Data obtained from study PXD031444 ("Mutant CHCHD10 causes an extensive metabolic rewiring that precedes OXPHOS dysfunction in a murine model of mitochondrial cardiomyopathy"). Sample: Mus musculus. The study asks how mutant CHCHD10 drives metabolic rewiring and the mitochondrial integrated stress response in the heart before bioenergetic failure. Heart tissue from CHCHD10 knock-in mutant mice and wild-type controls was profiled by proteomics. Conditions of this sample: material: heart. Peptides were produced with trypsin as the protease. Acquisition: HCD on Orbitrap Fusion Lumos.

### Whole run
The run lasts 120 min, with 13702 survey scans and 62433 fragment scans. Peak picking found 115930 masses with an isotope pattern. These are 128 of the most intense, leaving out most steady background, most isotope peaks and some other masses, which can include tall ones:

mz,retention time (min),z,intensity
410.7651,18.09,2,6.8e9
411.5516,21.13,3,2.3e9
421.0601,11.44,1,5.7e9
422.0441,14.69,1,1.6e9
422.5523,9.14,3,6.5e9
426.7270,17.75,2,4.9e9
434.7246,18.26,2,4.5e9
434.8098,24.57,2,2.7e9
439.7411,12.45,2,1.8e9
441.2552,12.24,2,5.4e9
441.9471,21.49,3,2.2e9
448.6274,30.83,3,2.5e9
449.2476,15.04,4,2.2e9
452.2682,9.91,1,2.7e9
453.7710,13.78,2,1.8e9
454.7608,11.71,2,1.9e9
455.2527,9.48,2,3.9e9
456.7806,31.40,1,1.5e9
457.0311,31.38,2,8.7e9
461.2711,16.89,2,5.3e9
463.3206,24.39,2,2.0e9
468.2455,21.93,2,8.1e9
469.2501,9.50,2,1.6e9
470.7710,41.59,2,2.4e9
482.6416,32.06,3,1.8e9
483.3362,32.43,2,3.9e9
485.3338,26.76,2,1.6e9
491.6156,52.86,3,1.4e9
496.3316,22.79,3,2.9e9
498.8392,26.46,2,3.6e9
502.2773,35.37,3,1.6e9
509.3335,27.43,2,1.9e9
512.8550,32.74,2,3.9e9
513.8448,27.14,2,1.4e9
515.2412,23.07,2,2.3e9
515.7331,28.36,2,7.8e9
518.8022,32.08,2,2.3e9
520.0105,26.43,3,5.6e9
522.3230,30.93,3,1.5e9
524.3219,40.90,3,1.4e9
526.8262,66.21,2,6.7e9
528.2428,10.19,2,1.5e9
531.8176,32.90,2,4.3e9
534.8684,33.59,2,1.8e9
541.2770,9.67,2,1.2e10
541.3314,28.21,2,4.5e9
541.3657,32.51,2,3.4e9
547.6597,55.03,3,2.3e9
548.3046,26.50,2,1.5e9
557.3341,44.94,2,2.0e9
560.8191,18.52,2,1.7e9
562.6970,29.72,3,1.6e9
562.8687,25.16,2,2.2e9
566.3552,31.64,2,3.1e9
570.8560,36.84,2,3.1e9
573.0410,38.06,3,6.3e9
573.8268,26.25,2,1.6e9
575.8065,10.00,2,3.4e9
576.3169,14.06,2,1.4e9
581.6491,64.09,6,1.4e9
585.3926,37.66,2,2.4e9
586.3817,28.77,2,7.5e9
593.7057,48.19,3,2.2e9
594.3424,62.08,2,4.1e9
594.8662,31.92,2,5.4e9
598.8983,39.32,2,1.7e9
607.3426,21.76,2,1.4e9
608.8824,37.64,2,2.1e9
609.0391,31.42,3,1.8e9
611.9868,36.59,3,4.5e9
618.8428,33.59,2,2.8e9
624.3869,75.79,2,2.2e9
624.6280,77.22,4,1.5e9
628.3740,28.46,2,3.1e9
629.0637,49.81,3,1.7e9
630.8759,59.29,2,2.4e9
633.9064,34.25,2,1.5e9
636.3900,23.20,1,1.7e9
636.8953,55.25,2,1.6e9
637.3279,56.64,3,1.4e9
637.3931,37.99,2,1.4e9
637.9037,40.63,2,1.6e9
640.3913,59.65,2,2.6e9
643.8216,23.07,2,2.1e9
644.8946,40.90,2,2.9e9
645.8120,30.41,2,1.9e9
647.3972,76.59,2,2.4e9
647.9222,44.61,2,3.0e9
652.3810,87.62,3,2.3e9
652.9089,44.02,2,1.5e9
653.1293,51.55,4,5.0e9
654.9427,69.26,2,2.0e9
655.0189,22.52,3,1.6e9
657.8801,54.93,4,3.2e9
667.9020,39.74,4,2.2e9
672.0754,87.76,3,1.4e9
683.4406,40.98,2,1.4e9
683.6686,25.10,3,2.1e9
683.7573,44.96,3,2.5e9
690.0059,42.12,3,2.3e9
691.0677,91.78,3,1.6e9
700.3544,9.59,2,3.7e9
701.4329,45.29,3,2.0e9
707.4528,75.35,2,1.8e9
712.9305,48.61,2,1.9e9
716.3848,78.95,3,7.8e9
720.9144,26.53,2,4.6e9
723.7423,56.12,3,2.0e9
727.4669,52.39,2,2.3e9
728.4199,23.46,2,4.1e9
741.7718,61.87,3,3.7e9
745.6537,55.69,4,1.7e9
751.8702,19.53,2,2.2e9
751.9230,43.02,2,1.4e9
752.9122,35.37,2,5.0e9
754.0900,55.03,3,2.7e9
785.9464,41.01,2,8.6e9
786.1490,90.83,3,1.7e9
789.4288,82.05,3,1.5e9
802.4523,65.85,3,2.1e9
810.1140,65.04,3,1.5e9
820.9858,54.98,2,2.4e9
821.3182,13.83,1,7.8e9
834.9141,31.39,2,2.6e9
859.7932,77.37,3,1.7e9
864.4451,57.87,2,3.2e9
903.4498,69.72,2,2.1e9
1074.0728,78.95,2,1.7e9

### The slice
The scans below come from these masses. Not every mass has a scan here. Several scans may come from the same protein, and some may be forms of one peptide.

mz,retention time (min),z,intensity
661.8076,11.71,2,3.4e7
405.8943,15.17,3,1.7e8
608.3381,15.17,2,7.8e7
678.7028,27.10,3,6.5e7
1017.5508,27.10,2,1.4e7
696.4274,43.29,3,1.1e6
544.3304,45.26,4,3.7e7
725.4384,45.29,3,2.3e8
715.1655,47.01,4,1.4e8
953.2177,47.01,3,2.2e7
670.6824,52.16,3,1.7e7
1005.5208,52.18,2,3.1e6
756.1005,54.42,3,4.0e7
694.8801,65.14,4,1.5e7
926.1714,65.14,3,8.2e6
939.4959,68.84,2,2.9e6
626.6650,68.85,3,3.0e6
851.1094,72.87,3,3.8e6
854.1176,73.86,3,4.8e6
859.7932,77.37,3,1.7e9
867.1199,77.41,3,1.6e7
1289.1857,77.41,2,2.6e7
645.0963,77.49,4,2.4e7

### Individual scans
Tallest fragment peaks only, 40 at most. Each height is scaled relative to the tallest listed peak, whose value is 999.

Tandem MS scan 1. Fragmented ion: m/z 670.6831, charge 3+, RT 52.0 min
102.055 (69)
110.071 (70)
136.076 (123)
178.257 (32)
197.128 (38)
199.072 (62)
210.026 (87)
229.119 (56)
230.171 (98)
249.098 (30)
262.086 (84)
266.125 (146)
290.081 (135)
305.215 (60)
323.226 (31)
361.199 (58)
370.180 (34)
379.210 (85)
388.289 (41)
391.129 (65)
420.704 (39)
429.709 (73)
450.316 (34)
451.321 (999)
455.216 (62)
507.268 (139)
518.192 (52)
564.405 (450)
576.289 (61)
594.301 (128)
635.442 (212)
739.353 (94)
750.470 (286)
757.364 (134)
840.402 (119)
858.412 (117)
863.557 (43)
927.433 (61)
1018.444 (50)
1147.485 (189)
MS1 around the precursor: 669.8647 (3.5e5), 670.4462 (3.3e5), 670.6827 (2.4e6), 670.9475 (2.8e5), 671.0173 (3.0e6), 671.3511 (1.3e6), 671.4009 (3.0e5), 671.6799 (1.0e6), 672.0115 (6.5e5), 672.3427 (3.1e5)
Suggested sequence: HQIQSYTC[Carbamidomethyl]EIDALK[TMTpro] [0.99]
Fragment ions:
102.055 (69) E immonium
110.071 (70) H immonium
136.076 (123) Y immonium
178.257 (32) unassigned
197.128 (38) unassigned
199.072 (62) unassigned
210.026 (87) unassigned
229.119 (56) int(ID)
230.171 (98) unassigned
249.098 (30) b2-NH3
262.086 (84) int(TC[Carbamidomethyl])
266.125 (146) b2
290.081 (135) int(C[Carbamidomethyl]E)
305.215 (60) whole tag
323.226 (31) unassigned
361.199 (58) b3-H2O
370.180 (34) b6-H2O++
379.210 (85) b3
388.289 (41) unassigned
391.129 (65) int(TC[Carbamidomethyl]E)
420.704 (39) b7-H2O++
429.709 (73) b7++
450.316 (34) unassigned
451.321 (999) y1
455.216 (62) unassigned
507.268 (139) b4
518.192 (52) int(C[Carbamidomethyl]EID)
564.405 (450) y2
576.289 (61) b5-H2O
594.301 (128) b5
635.442 (212) y3
739.353 (94) b6-H2O
750.470 (286) y4
757.364 (134) b6
840.402 (119) b7-H2O
858.412 (117) b7
863.557 (43) y5
927.433 (61) unassigned
1018.444 (50) b8
1147.485 (189) b9

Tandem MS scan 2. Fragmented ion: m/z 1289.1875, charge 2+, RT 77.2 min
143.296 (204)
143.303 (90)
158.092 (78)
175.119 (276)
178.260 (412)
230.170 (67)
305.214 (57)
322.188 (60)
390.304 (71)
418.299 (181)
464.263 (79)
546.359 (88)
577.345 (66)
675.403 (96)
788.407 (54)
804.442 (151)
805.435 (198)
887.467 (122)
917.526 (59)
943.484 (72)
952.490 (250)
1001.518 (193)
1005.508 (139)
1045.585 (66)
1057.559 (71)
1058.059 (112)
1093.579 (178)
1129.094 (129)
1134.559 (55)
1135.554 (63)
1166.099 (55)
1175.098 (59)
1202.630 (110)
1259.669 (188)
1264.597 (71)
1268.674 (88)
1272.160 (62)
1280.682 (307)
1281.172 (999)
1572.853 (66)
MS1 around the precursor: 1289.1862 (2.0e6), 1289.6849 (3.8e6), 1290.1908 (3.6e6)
Suggested sequence: [TMTpro]-LQEEIQLREEAENNLAAFR [0.99]
Fragment ions:
143.296 (204) unassigned
143.303 (90) unassigned
158.092 (78) y1-NH3
175.119 (276) y1
178.260 (412) unassigned
230.170 (67) unassigned
305.214 (57) whole tag
322.188 (60) y2
390.304 (71) a1
418.299 (181) b1
464.263 (79) y4
546.359 (88) b2
577.345 (66) y5
675.403 (96) b3
788.407 (54) y7-NH3
804.442 (151) b4
805.435 (198) y7
887.467 (122) y15++
917.526 (59) b5
943.484 (72) y16-NH3++
952.490 (250) unassigned
1001.518 (193) unassigned
1005.508 (139) y9
1045.585 (66) b6
1057.559 (71) b15++
1058.059 (112) b15++ isotope
1093.579 (178) unassigned
1129.094 (129) unassigned
1134.559 (55) y10
1135.554 (63) y10 isotope
1166.099 (55) unassigned
1175.098 (59) unassigned
1202.630 (110) unassigned
1259.669 (188) unassigned
1264.597 (71) unassigned
1268.674 (88) unassigned
1272.160 (62) unassigned
1280.682 (307) precursor-NH3++
1281.172 (999) unassigned
1572.853 (66) b10

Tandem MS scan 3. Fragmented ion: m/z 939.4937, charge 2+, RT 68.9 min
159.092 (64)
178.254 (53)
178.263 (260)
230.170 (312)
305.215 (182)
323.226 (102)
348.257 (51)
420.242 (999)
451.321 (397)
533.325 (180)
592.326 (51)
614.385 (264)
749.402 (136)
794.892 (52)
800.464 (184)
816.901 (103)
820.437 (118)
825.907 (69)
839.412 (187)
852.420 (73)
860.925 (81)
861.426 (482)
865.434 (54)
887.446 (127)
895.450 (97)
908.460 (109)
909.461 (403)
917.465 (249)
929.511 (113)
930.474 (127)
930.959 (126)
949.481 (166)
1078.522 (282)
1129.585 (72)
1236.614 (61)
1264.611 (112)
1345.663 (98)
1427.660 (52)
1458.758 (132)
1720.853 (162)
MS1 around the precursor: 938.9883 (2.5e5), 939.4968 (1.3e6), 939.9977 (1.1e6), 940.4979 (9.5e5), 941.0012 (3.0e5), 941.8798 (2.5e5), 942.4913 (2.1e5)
Suggested sequence: [TMTpro]-N[Deamidated]ISEAEEWYK[TMTpro] [0.99]
Fragment ions:
159.092 (64) W immonium
178.254 (53) unassigned
178.263 (260) unassigned
230.170 (312) unassigned
305.215 (182) whole tag
323.226 (102) unassigned
348.257 (51) unassigned
420.242 (999) b1
451.321 (397) y1
533.325 (180) b2
592.326 (51) unassigned
614.385 (264) y2
749.402 (136) b4
794.892 (52) unassigned
800.464 (184) y3
816.901 (103) unassigned
820.437 (118) b5
825.907 (69) unassigned
839.412 (187) unassigned
852.420 (73) unassigned
860.925 (81) unassigned
861.426 (482) unassigned
865.434 (54) unassigned
887.446 (127) unassigned
895.450 (97) unassigned
908.460 (109) unassigned
909.461 (403) unassigned
917.465 (249) unassigned
929.511 (113) y4
930.474 (127) unassigned
930.959 (126) unassigned
949.481 (166) b6
1078.522 (282) b7
1129.585 (72) y6
1236.614 (61) a8
1264.611 (112) b8
1345.663 (98) y8
1427.660 (52) b9
1458.758 (132) y9
1720.853 (162) unassigned

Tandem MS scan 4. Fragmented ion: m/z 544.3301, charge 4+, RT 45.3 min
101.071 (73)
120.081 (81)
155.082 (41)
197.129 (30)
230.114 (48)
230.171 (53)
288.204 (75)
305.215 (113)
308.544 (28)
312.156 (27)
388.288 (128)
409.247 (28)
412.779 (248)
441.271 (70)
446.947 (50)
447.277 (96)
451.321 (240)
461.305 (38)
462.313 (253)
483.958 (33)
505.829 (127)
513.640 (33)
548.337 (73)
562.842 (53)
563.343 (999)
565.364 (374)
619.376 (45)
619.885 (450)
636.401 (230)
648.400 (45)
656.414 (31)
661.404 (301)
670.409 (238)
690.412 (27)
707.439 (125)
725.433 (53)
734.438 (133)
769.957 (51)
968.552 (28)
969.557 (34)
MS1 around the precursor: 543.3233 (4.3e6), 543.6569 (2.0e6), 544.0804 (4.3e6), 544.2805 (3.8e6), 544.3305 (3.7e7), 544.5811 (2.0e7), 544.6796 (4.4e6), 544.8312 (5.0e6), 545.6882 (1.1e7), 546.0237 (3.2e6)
Suggested sequence: [TMTpro]-SK[TMTpro]VSDLTQAANK[TMTpro] [0.99]
Fragment ions:
101.071 (73) Q immonium
120.081 (81) unassigned
155.082 (41) unassigned
197.129 (30) unassigned
230.114 (48) int(TQ)
230.171 (53) unassigned
288.204 (75) unassigned
305.215 (113) whole tag
308.544 (28) unassigned
312.156 (27) unassigned
388.288 (128) unassigned
409.247 (28) unassigned
412.779 (248) b2++
441.271 (70) unassigned
446.947 (50) unassigned
447.277 (96) unassigned
451.321 (240) y1
461.305 (38) unassigned
462.313 (253) b3++
483.958 (33) unassigned
505.829 (127) b4++
513.640 (33) unassigned
548.337 (73) y2-NH3
562.842 (53) unassigned
563.343 (999) b5++
565.364 (374) y2
619.376 (45) y3-NH3
619.885 (450) b6++
636.401 (230) y3
648.400 (45) unassigned
656.414 (31) unassigned
661.404 (301) b7-H2O++
670.409 (238) b7++
690.412 (27) y4-NH3
707.439 (125) y4
725.433 (53) b8-H2O++
734.438 (133) b8++
769.957 (51) b9++
968.552 (28) unassigned
969.557 (34) unassigned

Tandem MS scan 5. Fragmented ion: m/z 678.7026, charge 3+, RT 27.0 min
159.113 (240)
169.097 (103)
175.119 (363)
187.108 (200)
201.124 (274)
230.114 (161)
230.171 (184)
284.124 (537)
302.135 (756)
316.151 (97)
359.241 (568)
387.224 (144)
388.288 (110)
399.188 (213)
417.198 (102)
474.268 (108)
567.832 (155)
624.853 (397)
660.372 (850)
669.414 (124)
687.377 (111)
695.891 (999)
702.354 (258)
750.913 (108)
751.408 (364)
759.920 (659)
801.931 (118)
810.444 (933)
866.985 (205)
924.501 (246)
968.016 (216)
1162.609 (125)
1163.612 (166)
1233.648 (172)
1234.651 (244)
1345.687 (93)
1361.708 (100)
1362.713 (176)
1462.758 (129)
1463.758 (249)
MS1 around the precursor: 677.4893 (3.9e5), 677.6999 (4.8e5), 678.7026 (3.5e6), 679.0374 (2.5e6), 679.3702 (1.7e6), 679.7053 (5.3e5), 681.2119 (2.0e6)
Suggested sequence: VSDLTQAANK[TMTpro]NNDALR [0.99]
Fragment ions:
159.113 (240) a2
169.097 (103) b2-H2O
175.119 (363) y1
187.108 (200) b2
201.124 (274) unassigned
230.114 (161) int(TQ)
230.171 (184) unassigned
284.124 (537) b3-H2O
302.135 (756) b3
316.151 (97) int(SDL)
359.241 (568) y3
387.224 (144) unassigned
388.288 (110) unassigned
399.188 (213) unassigned
417.198 (102) int(SDLT)
474.268 (108) y4
567.832 (155) y7++
624.853 (397) y8++
660.372 (850) y9++
669.414 (124) unassigned
687.377 (111) y10-NH3++
695.891 (999) y10++
702.354 (258) y6
750.913 (108) y11-H2O++
751.408 (364) y11-NH3++
759.920 (659) y11++
801.931 (118) y12-NH3++
810.444 (933) y12++
866.985 (205) y13++
924.501 (246) y14++
968.016 (216) y15++
1162.609 (125) unassigned
1163.612 (166) unassigned
1233.648 (172) unassigned
1234.651 (244) unassigned
1345.687 (93) unassigned
1361.708 (100) unassigned
1362.713 (176) unassigned
1462.758 (129) unassigned
1463.758 (249) unassigned

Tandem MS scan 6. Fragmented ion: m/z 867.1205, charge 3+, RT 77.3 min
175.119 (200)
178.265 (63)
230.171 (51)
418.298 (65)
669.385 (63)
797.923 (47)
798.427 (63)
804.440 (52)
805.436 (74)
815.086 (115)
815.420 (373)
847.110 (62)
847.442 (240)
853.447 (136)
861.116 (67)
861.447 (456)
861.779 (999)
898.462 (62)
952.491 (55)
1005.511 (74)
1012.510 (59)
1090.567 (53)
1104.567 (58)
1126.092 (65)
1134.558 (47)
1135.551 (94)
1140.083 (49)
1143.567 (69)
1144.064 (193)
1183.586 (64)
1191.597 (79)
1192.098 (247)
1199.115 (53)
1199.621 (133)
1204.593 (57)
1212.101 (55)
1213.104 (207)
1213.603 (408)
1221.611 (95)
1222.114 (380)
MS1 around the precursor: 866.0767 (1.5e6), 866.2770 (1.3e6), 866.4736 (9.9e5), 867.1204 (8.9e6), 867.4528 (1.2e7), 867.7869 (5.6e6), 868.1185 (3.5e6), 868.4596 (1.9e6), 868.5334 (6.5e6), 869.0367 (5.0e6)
Suggested sequence: no peptide assigned

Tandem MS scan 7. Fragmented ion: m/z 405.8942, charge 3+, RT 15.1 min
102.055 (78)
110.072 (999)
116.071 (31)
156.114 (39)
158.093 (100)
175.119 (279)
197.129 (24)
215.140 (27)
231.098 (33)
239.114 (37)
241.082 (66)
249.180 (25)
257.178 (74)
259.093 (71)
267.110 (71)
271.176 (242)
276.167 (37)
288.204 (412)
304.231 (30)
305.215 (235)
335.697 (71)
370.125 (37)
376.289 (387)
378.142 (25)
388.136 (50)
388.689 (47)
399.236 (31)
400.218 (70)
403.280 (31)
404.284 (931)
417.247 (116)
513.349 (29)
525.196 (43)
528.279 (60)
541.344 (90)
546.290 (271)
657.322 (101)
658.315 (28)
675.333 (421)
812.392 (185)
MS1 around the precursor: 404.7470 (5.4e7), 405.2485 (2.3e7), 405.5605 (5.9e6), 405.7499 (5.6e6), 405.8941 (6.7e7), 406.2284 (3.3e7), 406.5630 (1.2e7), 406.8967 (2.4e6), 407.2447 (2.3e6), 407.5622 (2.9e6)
Suggested sequence: [TMTpro]-VHEEEIR [0.99]
Fragment ions:
102.055 (78) E immonium
110.072 (999) H immonium
116.071 (31) unassigned
156.114 (39) unassigned
158.093 (100) y1-NH3
175.119 (279) y1
197.129 (24) unassigned
215.140 (27) unassigned
231.098 (33) int(EE-CO)
239.114 (37) int(HE-CO)
241.082 (66) int(EE-H2O)
249.180 (25) unassigned
257.178 (74) unassigned
259.093 (71) int(EE)
267.110 (71) int(HE)
271.176 (242) b2++
276.167 (37) unassigned
288.204 (412) y2
304.231 (30) unassigned
305.215 (235) whole tag
335.697 (71) b3++
370.125 (37) int(EEE-H2O)
376.289 (387) a1
378.142 (25) unassigned
388.136 (50) int(EEE)
388.689 (47) unassigned
399.236 (31) y3-H2O
400.218 (70) b4++
403.280 (31) unassigned
404.284 (931) b1
417.247 (116) y3
513.349 (29) a2
525.196 (43) int(HEEE)
528.279 (60) y4-H2O
541.344 (90) b2
546.290 (271) y4
657.322 (101) y5-H2O
658.315 (28) unassigned
675.333 (421) y5
812.392 (185) y6

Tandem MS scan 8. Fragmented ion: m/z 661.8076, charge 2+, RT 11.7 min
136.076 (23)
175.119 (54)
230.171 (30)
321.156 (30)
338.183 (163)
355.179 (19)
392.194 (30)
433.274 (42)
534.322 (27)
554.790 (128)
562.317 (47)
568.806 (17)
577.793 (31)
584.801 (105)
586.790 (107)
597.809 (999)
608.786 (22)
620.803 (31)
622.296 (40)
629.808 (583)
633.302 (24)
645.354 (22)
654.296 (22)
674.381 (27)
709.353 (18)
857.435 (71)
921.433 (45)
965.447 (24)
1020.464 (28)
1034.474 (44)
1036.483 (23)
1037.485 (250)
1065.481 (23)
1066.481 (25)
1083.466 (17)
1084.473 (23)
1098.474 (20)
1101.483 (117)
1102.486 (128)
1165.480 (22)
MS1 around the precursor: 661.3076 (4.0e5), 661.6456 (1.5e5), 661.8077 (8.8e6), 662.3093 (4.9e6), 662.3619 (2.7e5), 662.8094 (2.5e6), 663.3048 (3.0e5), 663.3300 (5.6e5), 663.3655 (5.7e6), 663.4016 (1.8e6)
Suggested sequence: [TMTpro]-QEM[Oxidation]M[Oxidation]EYR [0.90]
Fragment ions:
136.076 (23) Y immonium
175.119 (54) y1
230.171 (30) unassigned
321.156 (30) y2-NH3
338.183 (163) y2
355.179 (19) unassigned
392.194 (30) unassigned
433.274 (42) b1
534.322 (27) a2
554.790 (128) unassigned
562.317 (47) b2
568.806 (17) unassigned
577.793 (31) unassigned
584.801 (105) unassigned
586.790 (107) unassigned
597.809 (999) unassigned
608.786 (22) unassigned
620.803 (31) unassigned
622.296 (40) unassigned
629.808 (583) precursor-CH4SO++
633.302 (24) unassigned
645.354 (22) b3-CH4SO
654.296 (22) unassigned
674.381 (27) unassigned
709.353 (18) b3
857.435 (71) unassigned
921.433 (45) b5-CH4SO
965.447 (24) unassigned
1020.464 (28) unassigned
1034.474 (44) unassigned
1036.483 (23) unassigned
1037.485 (250) unassigned
1065.481 (23) unassigned
1066.481 (25) unassigned
1083.466 (17) unassigned
1084.473 (23) unassigned
1098.474 (20) unassigned
1101.483 (117) unassigned
1102.486 (128) unassigned
1165.480 (22) unassigned

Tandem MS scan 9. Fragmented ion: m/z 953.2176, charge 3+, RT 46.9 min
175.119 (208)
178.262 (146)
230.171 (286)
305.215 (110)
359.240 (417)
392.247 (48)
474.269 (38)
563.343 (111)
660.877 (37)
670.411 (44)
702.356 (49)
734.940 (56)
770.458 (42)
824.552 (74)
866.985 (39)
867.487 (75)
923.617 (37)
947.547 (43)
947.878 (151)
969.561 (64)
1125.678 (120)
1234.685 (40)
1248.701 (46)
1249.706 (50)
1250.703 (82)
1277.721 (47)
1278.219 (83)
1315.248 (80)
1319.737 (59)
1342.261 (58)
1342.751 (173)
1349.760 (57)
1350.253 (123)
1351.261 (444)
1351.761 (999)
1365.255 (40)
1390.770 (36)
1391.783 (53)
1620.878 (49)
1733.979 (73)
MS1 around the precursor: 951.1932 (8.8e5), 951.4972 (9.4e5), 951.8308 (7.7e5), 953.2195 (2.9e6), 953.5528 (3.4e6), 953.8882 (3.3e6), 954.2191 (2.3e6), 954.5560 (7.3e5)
Against scan 4, this peptide measures about 683.34 Da heavier. Shared peaks include scan 4's b5++ and b7++. Shifted by that mass: scan 4's y2 to 1248.701 (y8 here), y3 to 1319.737 (y9 here), y4 to 1390.770 (y10 here).
Suggested sequence: [TMTpro]-SK[TMTpro]VSDLTQAANK[TMTpro]NNDALR [0.99]
Fragment ions:
175.119 (208) y1
178.262 (146) unassigned
230.171 (286) unassigned
305.215 (110) whole tag
359.240 (417) y3
392.247 (48) b1
474.269 (38) y4
563.343 (111) b5++
660.877 (37) unassigned
670.411 (44) b7++
702.356 (49) y6
734.940 (56) unassigned
770.458 (42) unassigned
824.552 (74) b2
866.985 (39) y13++
867.487 (75) y13++ isotope
923.617 (37) b3
947.547 (43) precursor-NH3+++
947.878 (151) unassigned
969.561 (64) unassigned
1125.678 (120) b5
1234.685 (40) unassigned
1248.701 (46) y8
1249.706 (50) y8 isotope
1250.703 (82) unassigned
1277.721 (47) unassigned
1278.219 (83) unassigned
1315.248 (80) unassigned
1319.737 (59) y9
1342.261 (58) b17++
1342.751 (173) b17++ isotope
1349.760 (57) unassigned
1350.253 (123) unassigned
1351.261 (444) unassigned
1351.761 (999) unassigned
1365.255 (40) unassigned
1390.770 (36) y10
1391.783 (53) y10 isotope
1620.878 (49) unassigned
1733.979 (73) unassigned

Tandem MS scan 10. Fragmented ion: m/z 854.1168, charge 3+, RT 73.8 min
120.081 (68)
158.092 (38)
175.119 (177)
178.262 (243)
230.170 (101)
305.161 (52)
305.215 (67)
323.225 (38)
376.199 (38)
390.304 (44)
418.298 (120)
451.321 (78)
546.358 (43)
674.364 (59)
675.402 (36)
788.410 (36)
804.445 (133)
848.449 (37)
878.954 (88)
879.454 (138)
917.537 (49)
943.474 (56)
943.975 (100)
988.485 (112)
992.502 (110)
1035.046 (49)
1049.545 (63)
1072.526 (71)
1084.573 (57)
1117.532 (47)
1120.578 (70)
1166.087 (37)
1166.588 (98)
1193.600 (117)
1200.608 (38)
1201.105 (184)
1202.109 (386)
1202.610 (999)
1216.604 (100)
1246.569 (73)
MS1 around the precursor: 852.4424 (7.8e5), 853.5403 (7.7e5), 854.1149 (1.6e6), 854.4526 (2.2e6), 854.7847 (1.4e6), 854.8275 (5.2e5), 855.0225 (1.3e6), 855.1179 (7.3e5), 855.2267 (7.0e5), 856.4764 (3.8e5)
Against scan 2, the neutral mass is about 17.03 Da lighter. Recurring here: that scan's b1, b2, b3, b4, b5 and y1. Moved by the same mass, divided by the ion's charge: scan 2's y7 to 788.410, y9 to 988.485, y10 to 1117.532, y15++ to 878.954.
Suggested sequence: [TMTpro]-LQEEIQLREEAENN[Ammonia-loss]LAAFR [0.55]; else [TMTpro]-LQEEIQLREEAEN[Ammonia-loss]NLAAFR [0.20]; else something else [0.25]
Fragment ions for the leading candidate:
120.081 (68) F immonium
158.092 (38) y1-NH3
175.119 (177) y1
178.262 (243) unassigned
230.170 (101) unassigned
305.161 (52) y2-NH3
305.215 (67) whole tag
323.225 (38) unassigned
376.199 (38) y3-NH3
390.304 (44) a1
418.298 (120) b1
451.321 (78) unassigned
546.358 (43) b2
674.364 (59) y6
675.402 (36) b3
788.410 (36) y7
804.445 (133) b4
848.449 (37) precursor-NH3+++
878.954 (88) y15++
879.454 (138) y15++ isotope
917.537 (49) b5
943.474 (56) y16++
943.975 (100) y16++ isotope
988.485 (112) y9
992.502 (110) b14++
1035.046 (49) unassigned
1049.545 (63) unassigned
1072.526 (71) unassigned
1084.573 (57) b16++
1117.532 (47) y10
1120.578 (70) unassigned
1166.087 (37) unassigned
1166.588 (98) unassigned
1193.600 (117) b18++
1200.608 (38) unassigned
1201.105 (184) unassigned
1202.109 (386) unassigned
1202.610 (999) unassigned
1216.604 (100) unassigned
1246.569 (73) y11

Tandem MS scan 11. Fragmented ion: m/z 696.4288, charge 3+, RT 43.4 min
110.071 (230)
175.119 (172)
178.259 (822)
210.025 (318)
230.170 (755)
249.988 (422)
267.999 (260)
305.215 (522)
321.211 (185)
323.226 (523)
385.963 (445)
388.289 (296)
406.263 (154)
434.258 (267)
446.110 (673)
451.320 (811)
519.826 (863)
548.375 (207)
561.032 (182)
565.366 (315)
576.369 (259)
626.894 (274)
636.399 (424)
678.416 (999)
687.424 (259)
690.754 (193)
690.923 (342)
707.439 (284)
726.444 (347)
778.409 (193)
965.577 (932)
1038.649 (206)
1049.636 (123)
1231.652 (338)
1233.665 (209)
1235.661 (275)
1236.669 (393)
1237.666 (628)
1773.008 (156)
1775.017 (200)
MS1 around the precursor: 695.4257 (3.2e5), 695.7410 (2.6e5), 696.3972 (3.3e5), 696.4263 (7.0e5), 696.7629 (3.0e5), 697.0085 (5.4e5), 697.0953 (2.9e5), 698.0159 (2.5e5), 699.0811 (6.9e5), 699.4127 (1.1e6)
Against scan 4, the neutral mass is about 87.03 Da lighter. Shared peaks include scan 4's y1, y2, y3 and y4. Shifted by that mass, divided by the ion's charge: scan 4's b5++ to 519.826 (b4++ here), b6++ to 576.369 (b5++ here), b7++ to 626.894 (b6++ here), b8++ to 690.923 (b7++ here), b9++ to 726.444 (b8++ here).
Suggested sequence: [TMTpro]-K[TMTpro]VSDLTQAANK[TMTpro] [0.99]
Fragment ions:
110.071 (230) unassigned
175.119 (172) unassigned
178.259 (822) unassigned
210.025 (318) unassigned
230.170 (755) unassigned
249.988 (422) unassigned
267.999 (260) unassigned
305.215 (522) whole tag
321.211 (185) unassigned
323.226 (523) unassigned
385.963 (445) unassigned
388.289 (296) unassigned
406.263 (154) unassigned
434.258 (267) unassigned
446.110 (673) unassigned
451.320 (811) y1
519.826 (863) b4++
548.375 (207) unassigned
561.032 (182) unassigned
565.366 (315) y2
576.369 (259) b5++
626.894 (274) b6++
636.399 (424) y3
678.416 (999) unassigned
687.424 (259) unassigned
690.754 (193) precursor-NH3+++
690.923 (342) b7++
707.439 (284) y4
726.444 (347) b8++
778.409 (193) unassigned
965.577 (932) unassigned
1038.649 (206) b4
1049.636 (123) y7
1231.652 (338) unassigned
1233.665 (209) y9-H2O
1235.661 (275) unassigned
1236.669 (393) unassigned
1237.666 (628) unassigned
1773.008 (156) unassigned
1775.017 (200) unassigned

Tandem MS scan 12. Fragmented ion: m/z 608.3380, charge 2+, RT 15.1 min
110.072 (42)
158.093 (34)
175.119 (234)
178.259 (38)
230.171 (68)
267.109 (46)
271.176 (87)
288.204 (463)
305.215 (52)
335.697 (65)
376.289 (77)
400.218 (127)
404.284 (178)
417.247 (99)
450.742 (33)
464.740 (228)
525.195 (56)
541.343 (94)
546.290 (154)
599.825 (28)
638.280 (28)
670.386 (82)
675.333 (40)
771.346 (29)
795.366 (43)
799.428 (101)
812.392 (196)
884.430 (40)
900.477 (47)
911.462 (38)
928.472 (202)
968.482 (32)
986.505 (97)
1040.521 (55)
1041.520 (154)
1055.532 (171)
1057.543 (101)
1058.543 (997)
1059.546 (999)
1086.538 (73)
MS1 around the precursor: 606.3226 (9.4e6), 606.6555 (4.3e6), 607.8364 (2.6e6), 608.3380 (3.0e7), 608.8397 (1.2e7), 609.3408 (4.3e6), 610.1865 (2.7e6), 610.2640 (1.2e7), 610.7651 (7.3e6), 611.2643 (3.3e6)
Same neutral mass as scan 7, at another charge and at about the same time. Recurring here: scan 7's b2, b4++, y1, y2, y3, y4, y5 and y6.
Suggested sequence: [TMTpro]-VHEEEIR [0.99]
Fragment ions:
110.072 (42) H immonium
158.093 (34) y1-NH3
175.119 (234) y1
178.259 (38) unassigned
230.171 (68) unassigned
267.109 (46) int(HE)
271.176 (87) y2-NH3
288.204 (463) y2
305.215 (52) whole tag
335.697 (65) unassigned
376.289 (77) a1
400.218 (127) b4++
404.284 (178) b1
417.247 (99) y3
450.742 (33) unassigned
464.740 (228) b5++
525.195 (56) int(HEEE)
541.343 (94) b2
546.290 (154) y4
599.825 (28) precursor-NH3++
638.280 (28) unassigned
670.386 (82) b3
675.333 (40) y5
771.346 (29) unassigned
795.366 (43) y6-NH3
799.428 (101) b4
812.392 (196) y6
884.430 (40) unassigned
900.477 (47) a5
911.462 (38) unassigned
928.472 (202) b5
968.482 (32) unassigned
986.505 (97) unassigned
1040.521 (55) unassigned
1041.520 (154) unassigned
1055.532 (171) unassigned
1057.543 (101) unassigned
1058.543 (997) unassigned
1059.546 (999) unassigned
1086.538 (73) unassigned

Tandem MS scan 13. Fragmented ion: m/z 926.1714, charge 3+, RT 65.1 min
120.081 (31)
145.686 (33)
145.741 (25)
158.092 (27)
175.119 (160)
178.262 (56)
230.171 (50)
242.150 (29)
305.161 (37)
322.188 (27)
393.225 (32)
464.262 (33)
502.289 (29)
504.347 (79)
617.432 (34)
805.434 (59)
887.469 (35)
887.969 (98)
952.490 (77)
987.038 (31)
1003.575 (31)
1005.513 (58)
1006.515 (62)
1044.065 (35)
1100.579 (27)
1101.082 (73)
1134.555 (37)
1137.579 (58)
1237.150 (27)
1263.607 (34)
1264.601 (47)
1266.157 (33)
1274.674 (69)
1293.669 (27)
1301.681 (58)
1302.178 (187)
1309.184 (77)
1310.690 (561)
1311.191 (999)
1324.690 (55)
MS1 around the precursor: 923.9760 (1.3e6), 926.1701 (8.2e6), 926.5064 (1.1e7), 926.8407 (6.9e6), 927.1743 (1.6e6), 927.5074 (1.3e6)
Against scan 2, the neutral mass is about 199.13 Da heavier. Shared peaks include scan 2's y1, y2, y4, y7, y9, y10 and y15++. Shifted by that mass: scan 2's b1 to 617.432 (b3 here), b4 to 1003.575 (b6 here).
Suggested sequence: AK[TMTpro]LQEEIQLREEAENNLAAFR [0.99]
Fragment ions:
120.081 (31) F immonium
145.686 (33) unassigned
145.741 (25) unassigned
158.092 (27) y1-NH3
175.119 (160) y1
178.262 (56) unassigned
230.171 (50) unassigned
242.150 (29) unassigned
305.161 (37) y2-NH3
322.188 (27) y2
393.225 (32) y3
464.262 (33) y4
502.289 (29) b6++
504.347 (79) b2
617.432 (34) b3
805.434 (59) y7
887.469 (35) y15++
887.969 (98) unassigned
952.490 (77) unassigned
987.038 (31) unassigned
1003.575 (31) b6
1005.513 (58) y9
1006.515 (62) y9 isotope
1044.065 (35) unassigned
1100.579 (27) b16++
1101.082 (73) unassigned
1134.555 (37) y10
1137.579 (58) unassigned
1237.150 (27) unassigned
1263.607 (34) y11
1264.601 (47) y11 isotope
1266.157 (33) unassigned
1274.674 (69) unassigned
1293.669 (27) unassigned
1301.681 (58) unassigned
1302.178 (187) unassigned
1309.184 (77) unassigned
1310.690 (561) unassigned
1311.191 (999) unassigned
1324.690 (55) unassigned

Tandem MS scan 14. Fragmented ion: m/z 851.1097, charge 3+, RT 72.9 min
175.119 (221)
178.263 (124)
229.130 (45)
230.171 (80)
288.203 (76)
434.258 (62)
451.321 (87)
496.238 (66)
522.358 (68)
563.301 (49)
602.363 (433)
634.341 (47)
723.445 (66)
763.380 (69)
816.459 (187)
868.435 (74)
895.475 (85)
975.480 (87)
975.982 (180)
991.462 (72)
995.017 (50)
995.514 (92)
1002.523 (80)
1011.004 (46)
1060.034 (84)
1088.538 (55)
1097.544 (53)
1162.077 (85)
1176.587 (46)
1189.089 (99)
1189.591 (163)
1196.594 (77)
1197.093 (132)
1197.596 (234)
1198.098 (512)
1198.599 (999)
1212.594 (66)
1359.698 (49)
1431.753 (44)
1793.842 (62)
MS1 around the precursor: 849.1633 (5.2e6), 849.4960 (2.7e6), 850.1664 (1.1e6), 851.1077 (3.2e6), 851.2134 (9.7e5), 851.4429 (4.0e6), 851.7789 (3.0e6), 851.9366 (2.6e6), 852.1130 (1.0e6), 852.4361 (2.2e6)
Suggested sequence: [TMTpro]-EEAENNLAAFRADVDAATLAR [0.99]
Fragment ions:
175.119 (221) y1
178.263 (124) unassigned
229.130 (45) y2-NH3
230.171 (80) unassigned
288.203 (76) unassigned
434.258 (62) b1
451.321 (87) unassigned
496.238 (66) unassigned
522.358 (68) unassigned
563.301 (49) b2
602.363 (433) y6
634.341 (47) b3
723.445 (66) unassigned
763.380 (69) b4
816.459 (187) y8
868.435 (74) b13++
895.475 (85) unassigned
975.480 (87) b15++
975.982 (180) b15++ isotope
991.462 (72) b6
995.017 (50) y19++
995.514 (92) y19++ isotope
1002.523 (80) y10
1011.004 (46) b16++
1060.034 (84) unassigned
1088.538 (55) b18-NH3++
1097.544 (53) unassigned
1162.077 (85) unassigned
1176.587 (46) unassigned
1189.089 (99) unassigned
1189.591 (163) unassigned
1196.594 (77) unassigned
1197.093 (132) unassigned
1197.596 (234) unassigned
1198.098 (512) unassigned
1198.599 (999) unassigned
1212.594 (66) unassigned
1359.698 (49) y13-NH3
1431.753 (44) unassigned
1793.842 (62) unassigned

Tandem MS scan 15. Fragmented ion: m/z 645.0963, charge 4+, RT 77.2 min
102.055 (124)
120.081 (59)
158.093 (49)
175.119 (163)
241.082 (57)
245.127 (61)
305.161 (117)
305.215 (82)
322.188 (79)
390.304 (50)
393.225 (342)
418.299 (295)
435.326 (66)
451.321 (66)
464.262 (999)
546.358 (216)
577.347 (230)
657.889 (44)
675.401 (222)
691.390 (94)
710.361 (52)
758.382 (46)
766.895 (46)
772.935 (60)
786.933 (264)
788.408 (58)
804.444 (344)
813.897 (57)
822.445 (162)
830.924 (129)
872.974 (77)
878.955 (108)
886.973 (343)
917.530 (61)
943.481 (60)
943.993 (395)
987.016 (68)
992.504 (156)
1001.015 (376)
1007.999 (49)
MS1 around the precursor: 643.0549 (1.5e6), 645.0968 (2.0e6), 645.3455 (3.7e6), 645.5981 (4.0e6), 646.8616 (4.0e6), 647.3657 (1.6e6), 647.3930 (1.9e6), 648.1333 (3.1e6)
Same neutral mass as scan 2, at another charge and at about the same time. Recurring here: scan 2's b2, b3, b4, b5, y1, y2, y4 and y5.
Suggested sequence: [TMTpro]-LQEEIQLREEAENNLAAFR [0.99]
Fragment ions:
102.055 (124) E immonium
120.081 (59) F immonium
158.093 (49) y1-NH3
175.119 (163) y1
241.082 (57) unassigned
245.127 (61) unassigned
305.161 (117) y2-NH3
305.215 (82) whole tag
322.188 (79) y2
390.304 (50) a1
393.225 (342) y3
418.299 (295) b1
435.326 (66) unassigned
451.321 (66) unassigned
464.262 (999) y4
546.358 (216) b2
577.347 (230) y5
657.889 (44) b8++
675.401 (222) b3
691.390 (94) y6
710.361 (52) unassigned
758.382 (46) y13-NH3++
766.895 (46) y13++
772.935 (60) unassigned
786.933 (264) b10++
788.408 (58) y7-NH3
804.444 (344) b4
813.897 (57) unassigned
822.445 (162) b11++
830.924 (129) y14++
872.974 (77) unassigned
878.955 (108) y15-NH3++
886.973 (343) b12++
917.530 (61) b5
943.481 (60) y16-NH3++
943.993 (395) b13++
987.016 (68) unassigned
992.504 (156) b14-NH3++
1001.015 (376) b14++
1007.999 (49) y17-NH3++

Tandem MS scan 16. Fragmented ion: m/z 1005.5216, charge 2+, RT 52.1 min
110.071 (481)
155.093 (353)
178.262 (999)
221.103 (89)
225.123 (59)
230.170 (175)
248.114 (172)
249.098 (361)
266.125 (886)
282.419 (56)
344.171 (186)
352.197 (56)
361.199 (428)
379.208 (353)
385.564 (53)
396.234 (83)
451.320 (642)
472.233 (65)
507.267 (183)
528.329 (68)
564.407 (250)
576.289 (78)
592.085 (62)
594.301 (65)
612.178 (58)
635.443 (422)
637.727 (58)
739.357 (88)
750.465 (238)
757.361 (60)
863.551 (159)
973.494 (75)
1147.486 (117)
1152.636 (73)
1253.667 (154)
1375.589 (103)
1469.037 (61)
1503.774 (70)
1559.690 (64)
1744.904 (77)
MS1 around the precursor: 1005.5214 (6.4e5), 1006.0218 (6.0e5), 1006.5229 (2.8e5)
Same neutral mass as scan 1, at another charge and at about the same time. Recurring here: scan 1's b5, b6, b9, y1, y2, y3, y4 and y5.
Suggested sequence: HQIQSYTC[Carbamidomethyl]EIDALK[TMTpro] [0.99]
Fragment ions:
110.071 (481) H immonium
155.093 (353) unassigned
178.262 (999) unassigned
221.103 (89) unassigned
225.123 (59) unassigned
230.170 (175) unassigned
248.114 (172) b2-H2O
249.098 (361) b2-NH3
266.125 (886) b2
282.419 (56) unassigned
344.171 (186) unassigned
352.197 (56) unassigned
361.199 (428) b3-H2O
379.208 (353) b3
385.564 (53) unassigned
396.234 (83) unassigned
451.320 (642) y1
472.233 (65) unassigned
507.267 (183) b4
528.329 (68) unassigned
564.407 (250) y2
576.289 (78) b5-H2O
592.085 (62) unassigned
594.301 (65) b5
612.178 (58) unassigned
635.443 (422) y3
637.727 (58) unassigned
739.357 (88) b6-H2O
750.465 (238) y4
757.361 (60) b6
863.551 (159) y5
973.494 (75) unassigned
1147.486 (117) b9
1152.636 (73) y7
1253.667 (154) y8
1375.589 (103) b11
1469.037 (61) unassigned
1503.774 (70) y10
1559.690 (64) b13
1744.904 (77) y12

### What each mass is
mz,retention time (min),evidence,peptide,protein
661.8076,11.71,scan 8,[TMTpro]-QEM[Oxidation]M[Oxidation]EYR,Des
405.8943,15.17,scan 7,[TMTpro]-VHEEEIR,Des
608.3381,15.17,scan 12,[TMTpro]-VHEEEIR,Des
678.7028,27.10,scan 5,VSDLTQAANK[TMTpro]NNDALR,Des
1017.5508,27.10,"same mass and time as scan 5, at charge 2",VSDLTQAANK[TMTpro]NNDALR,Des
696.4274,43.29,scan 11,[TMTpro]-K[TMTpro]VSDLTQAANK[TMTpro],Des
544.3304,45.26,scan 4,[TMTpro]-SK[TMTpro]VSDLTQAANK[TMTpro],Des
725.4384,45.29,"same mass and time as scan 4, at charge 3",[TMTpro]-SK[TMTpro]VSDLTQAANK[TMTpro],Des
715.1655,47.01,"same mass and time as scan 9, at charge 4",[TMTpro]-SK[TMTpro]VSDLTQAANK[TMTpro]NNDALR,Des
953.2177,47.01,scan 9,[TMTpro]-SK[TMTpro]VSDLTQAANK[TMTpro]NNDALR,Des
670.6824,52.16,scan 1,HQIQSYTC[Carbamidomethyl]EIDALK[TMTpro],Des
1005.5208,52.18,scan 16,HQIQSYTC[Carbamidomethyl]EIDALK[TMTpro],Des
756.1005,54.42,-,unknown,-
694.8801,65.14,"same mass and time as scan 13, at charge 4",AK[TMTpro]LQEEIQLREEAENNLAAFR,Des
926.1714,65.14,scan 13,AK[TMTpro]LQEEIQLREEAENNLAAFR,Des
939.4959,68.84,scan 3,[TMTpro]-N[Deamidated]ISEAEEWYK[TMTpro],Des
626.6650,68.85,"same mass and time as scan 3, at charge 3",[TMTpro]-N[Deamidated]ISEAEEWYK[TMTpro],Des
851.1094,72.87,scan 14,[TMTpro]-EEAENNLAAFRADVDAATLAR,Des
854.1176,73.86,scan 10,[TMTpro]-LQEEIQLREEAENN[Ammonia-loss]LAAFR (uncertain),"Des, if the peptide is right"
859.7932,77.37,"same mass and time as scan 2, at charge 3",[TMTpro]-LQEEIQLREEAENNLAAFR,Des
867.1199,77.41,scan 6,unknown,-
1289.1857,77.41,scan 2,[TMTpro]-LQEEIQLREEAENNLAAFR,Des
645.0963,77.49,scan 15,[TMTpro]-LQEEIQLREEAENNLAAFR,Des

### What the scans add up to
- Scans 1, 2, 3, 4, 5, 7, 8, 9, 11, 12, 13, 14, 15 and 16: 11 peptides of Desmin (Des, P31001). These scans cover residues 191-221, 241-247, 287-314 and 318-338 of its 469 residues. Scan 10 may belong here too.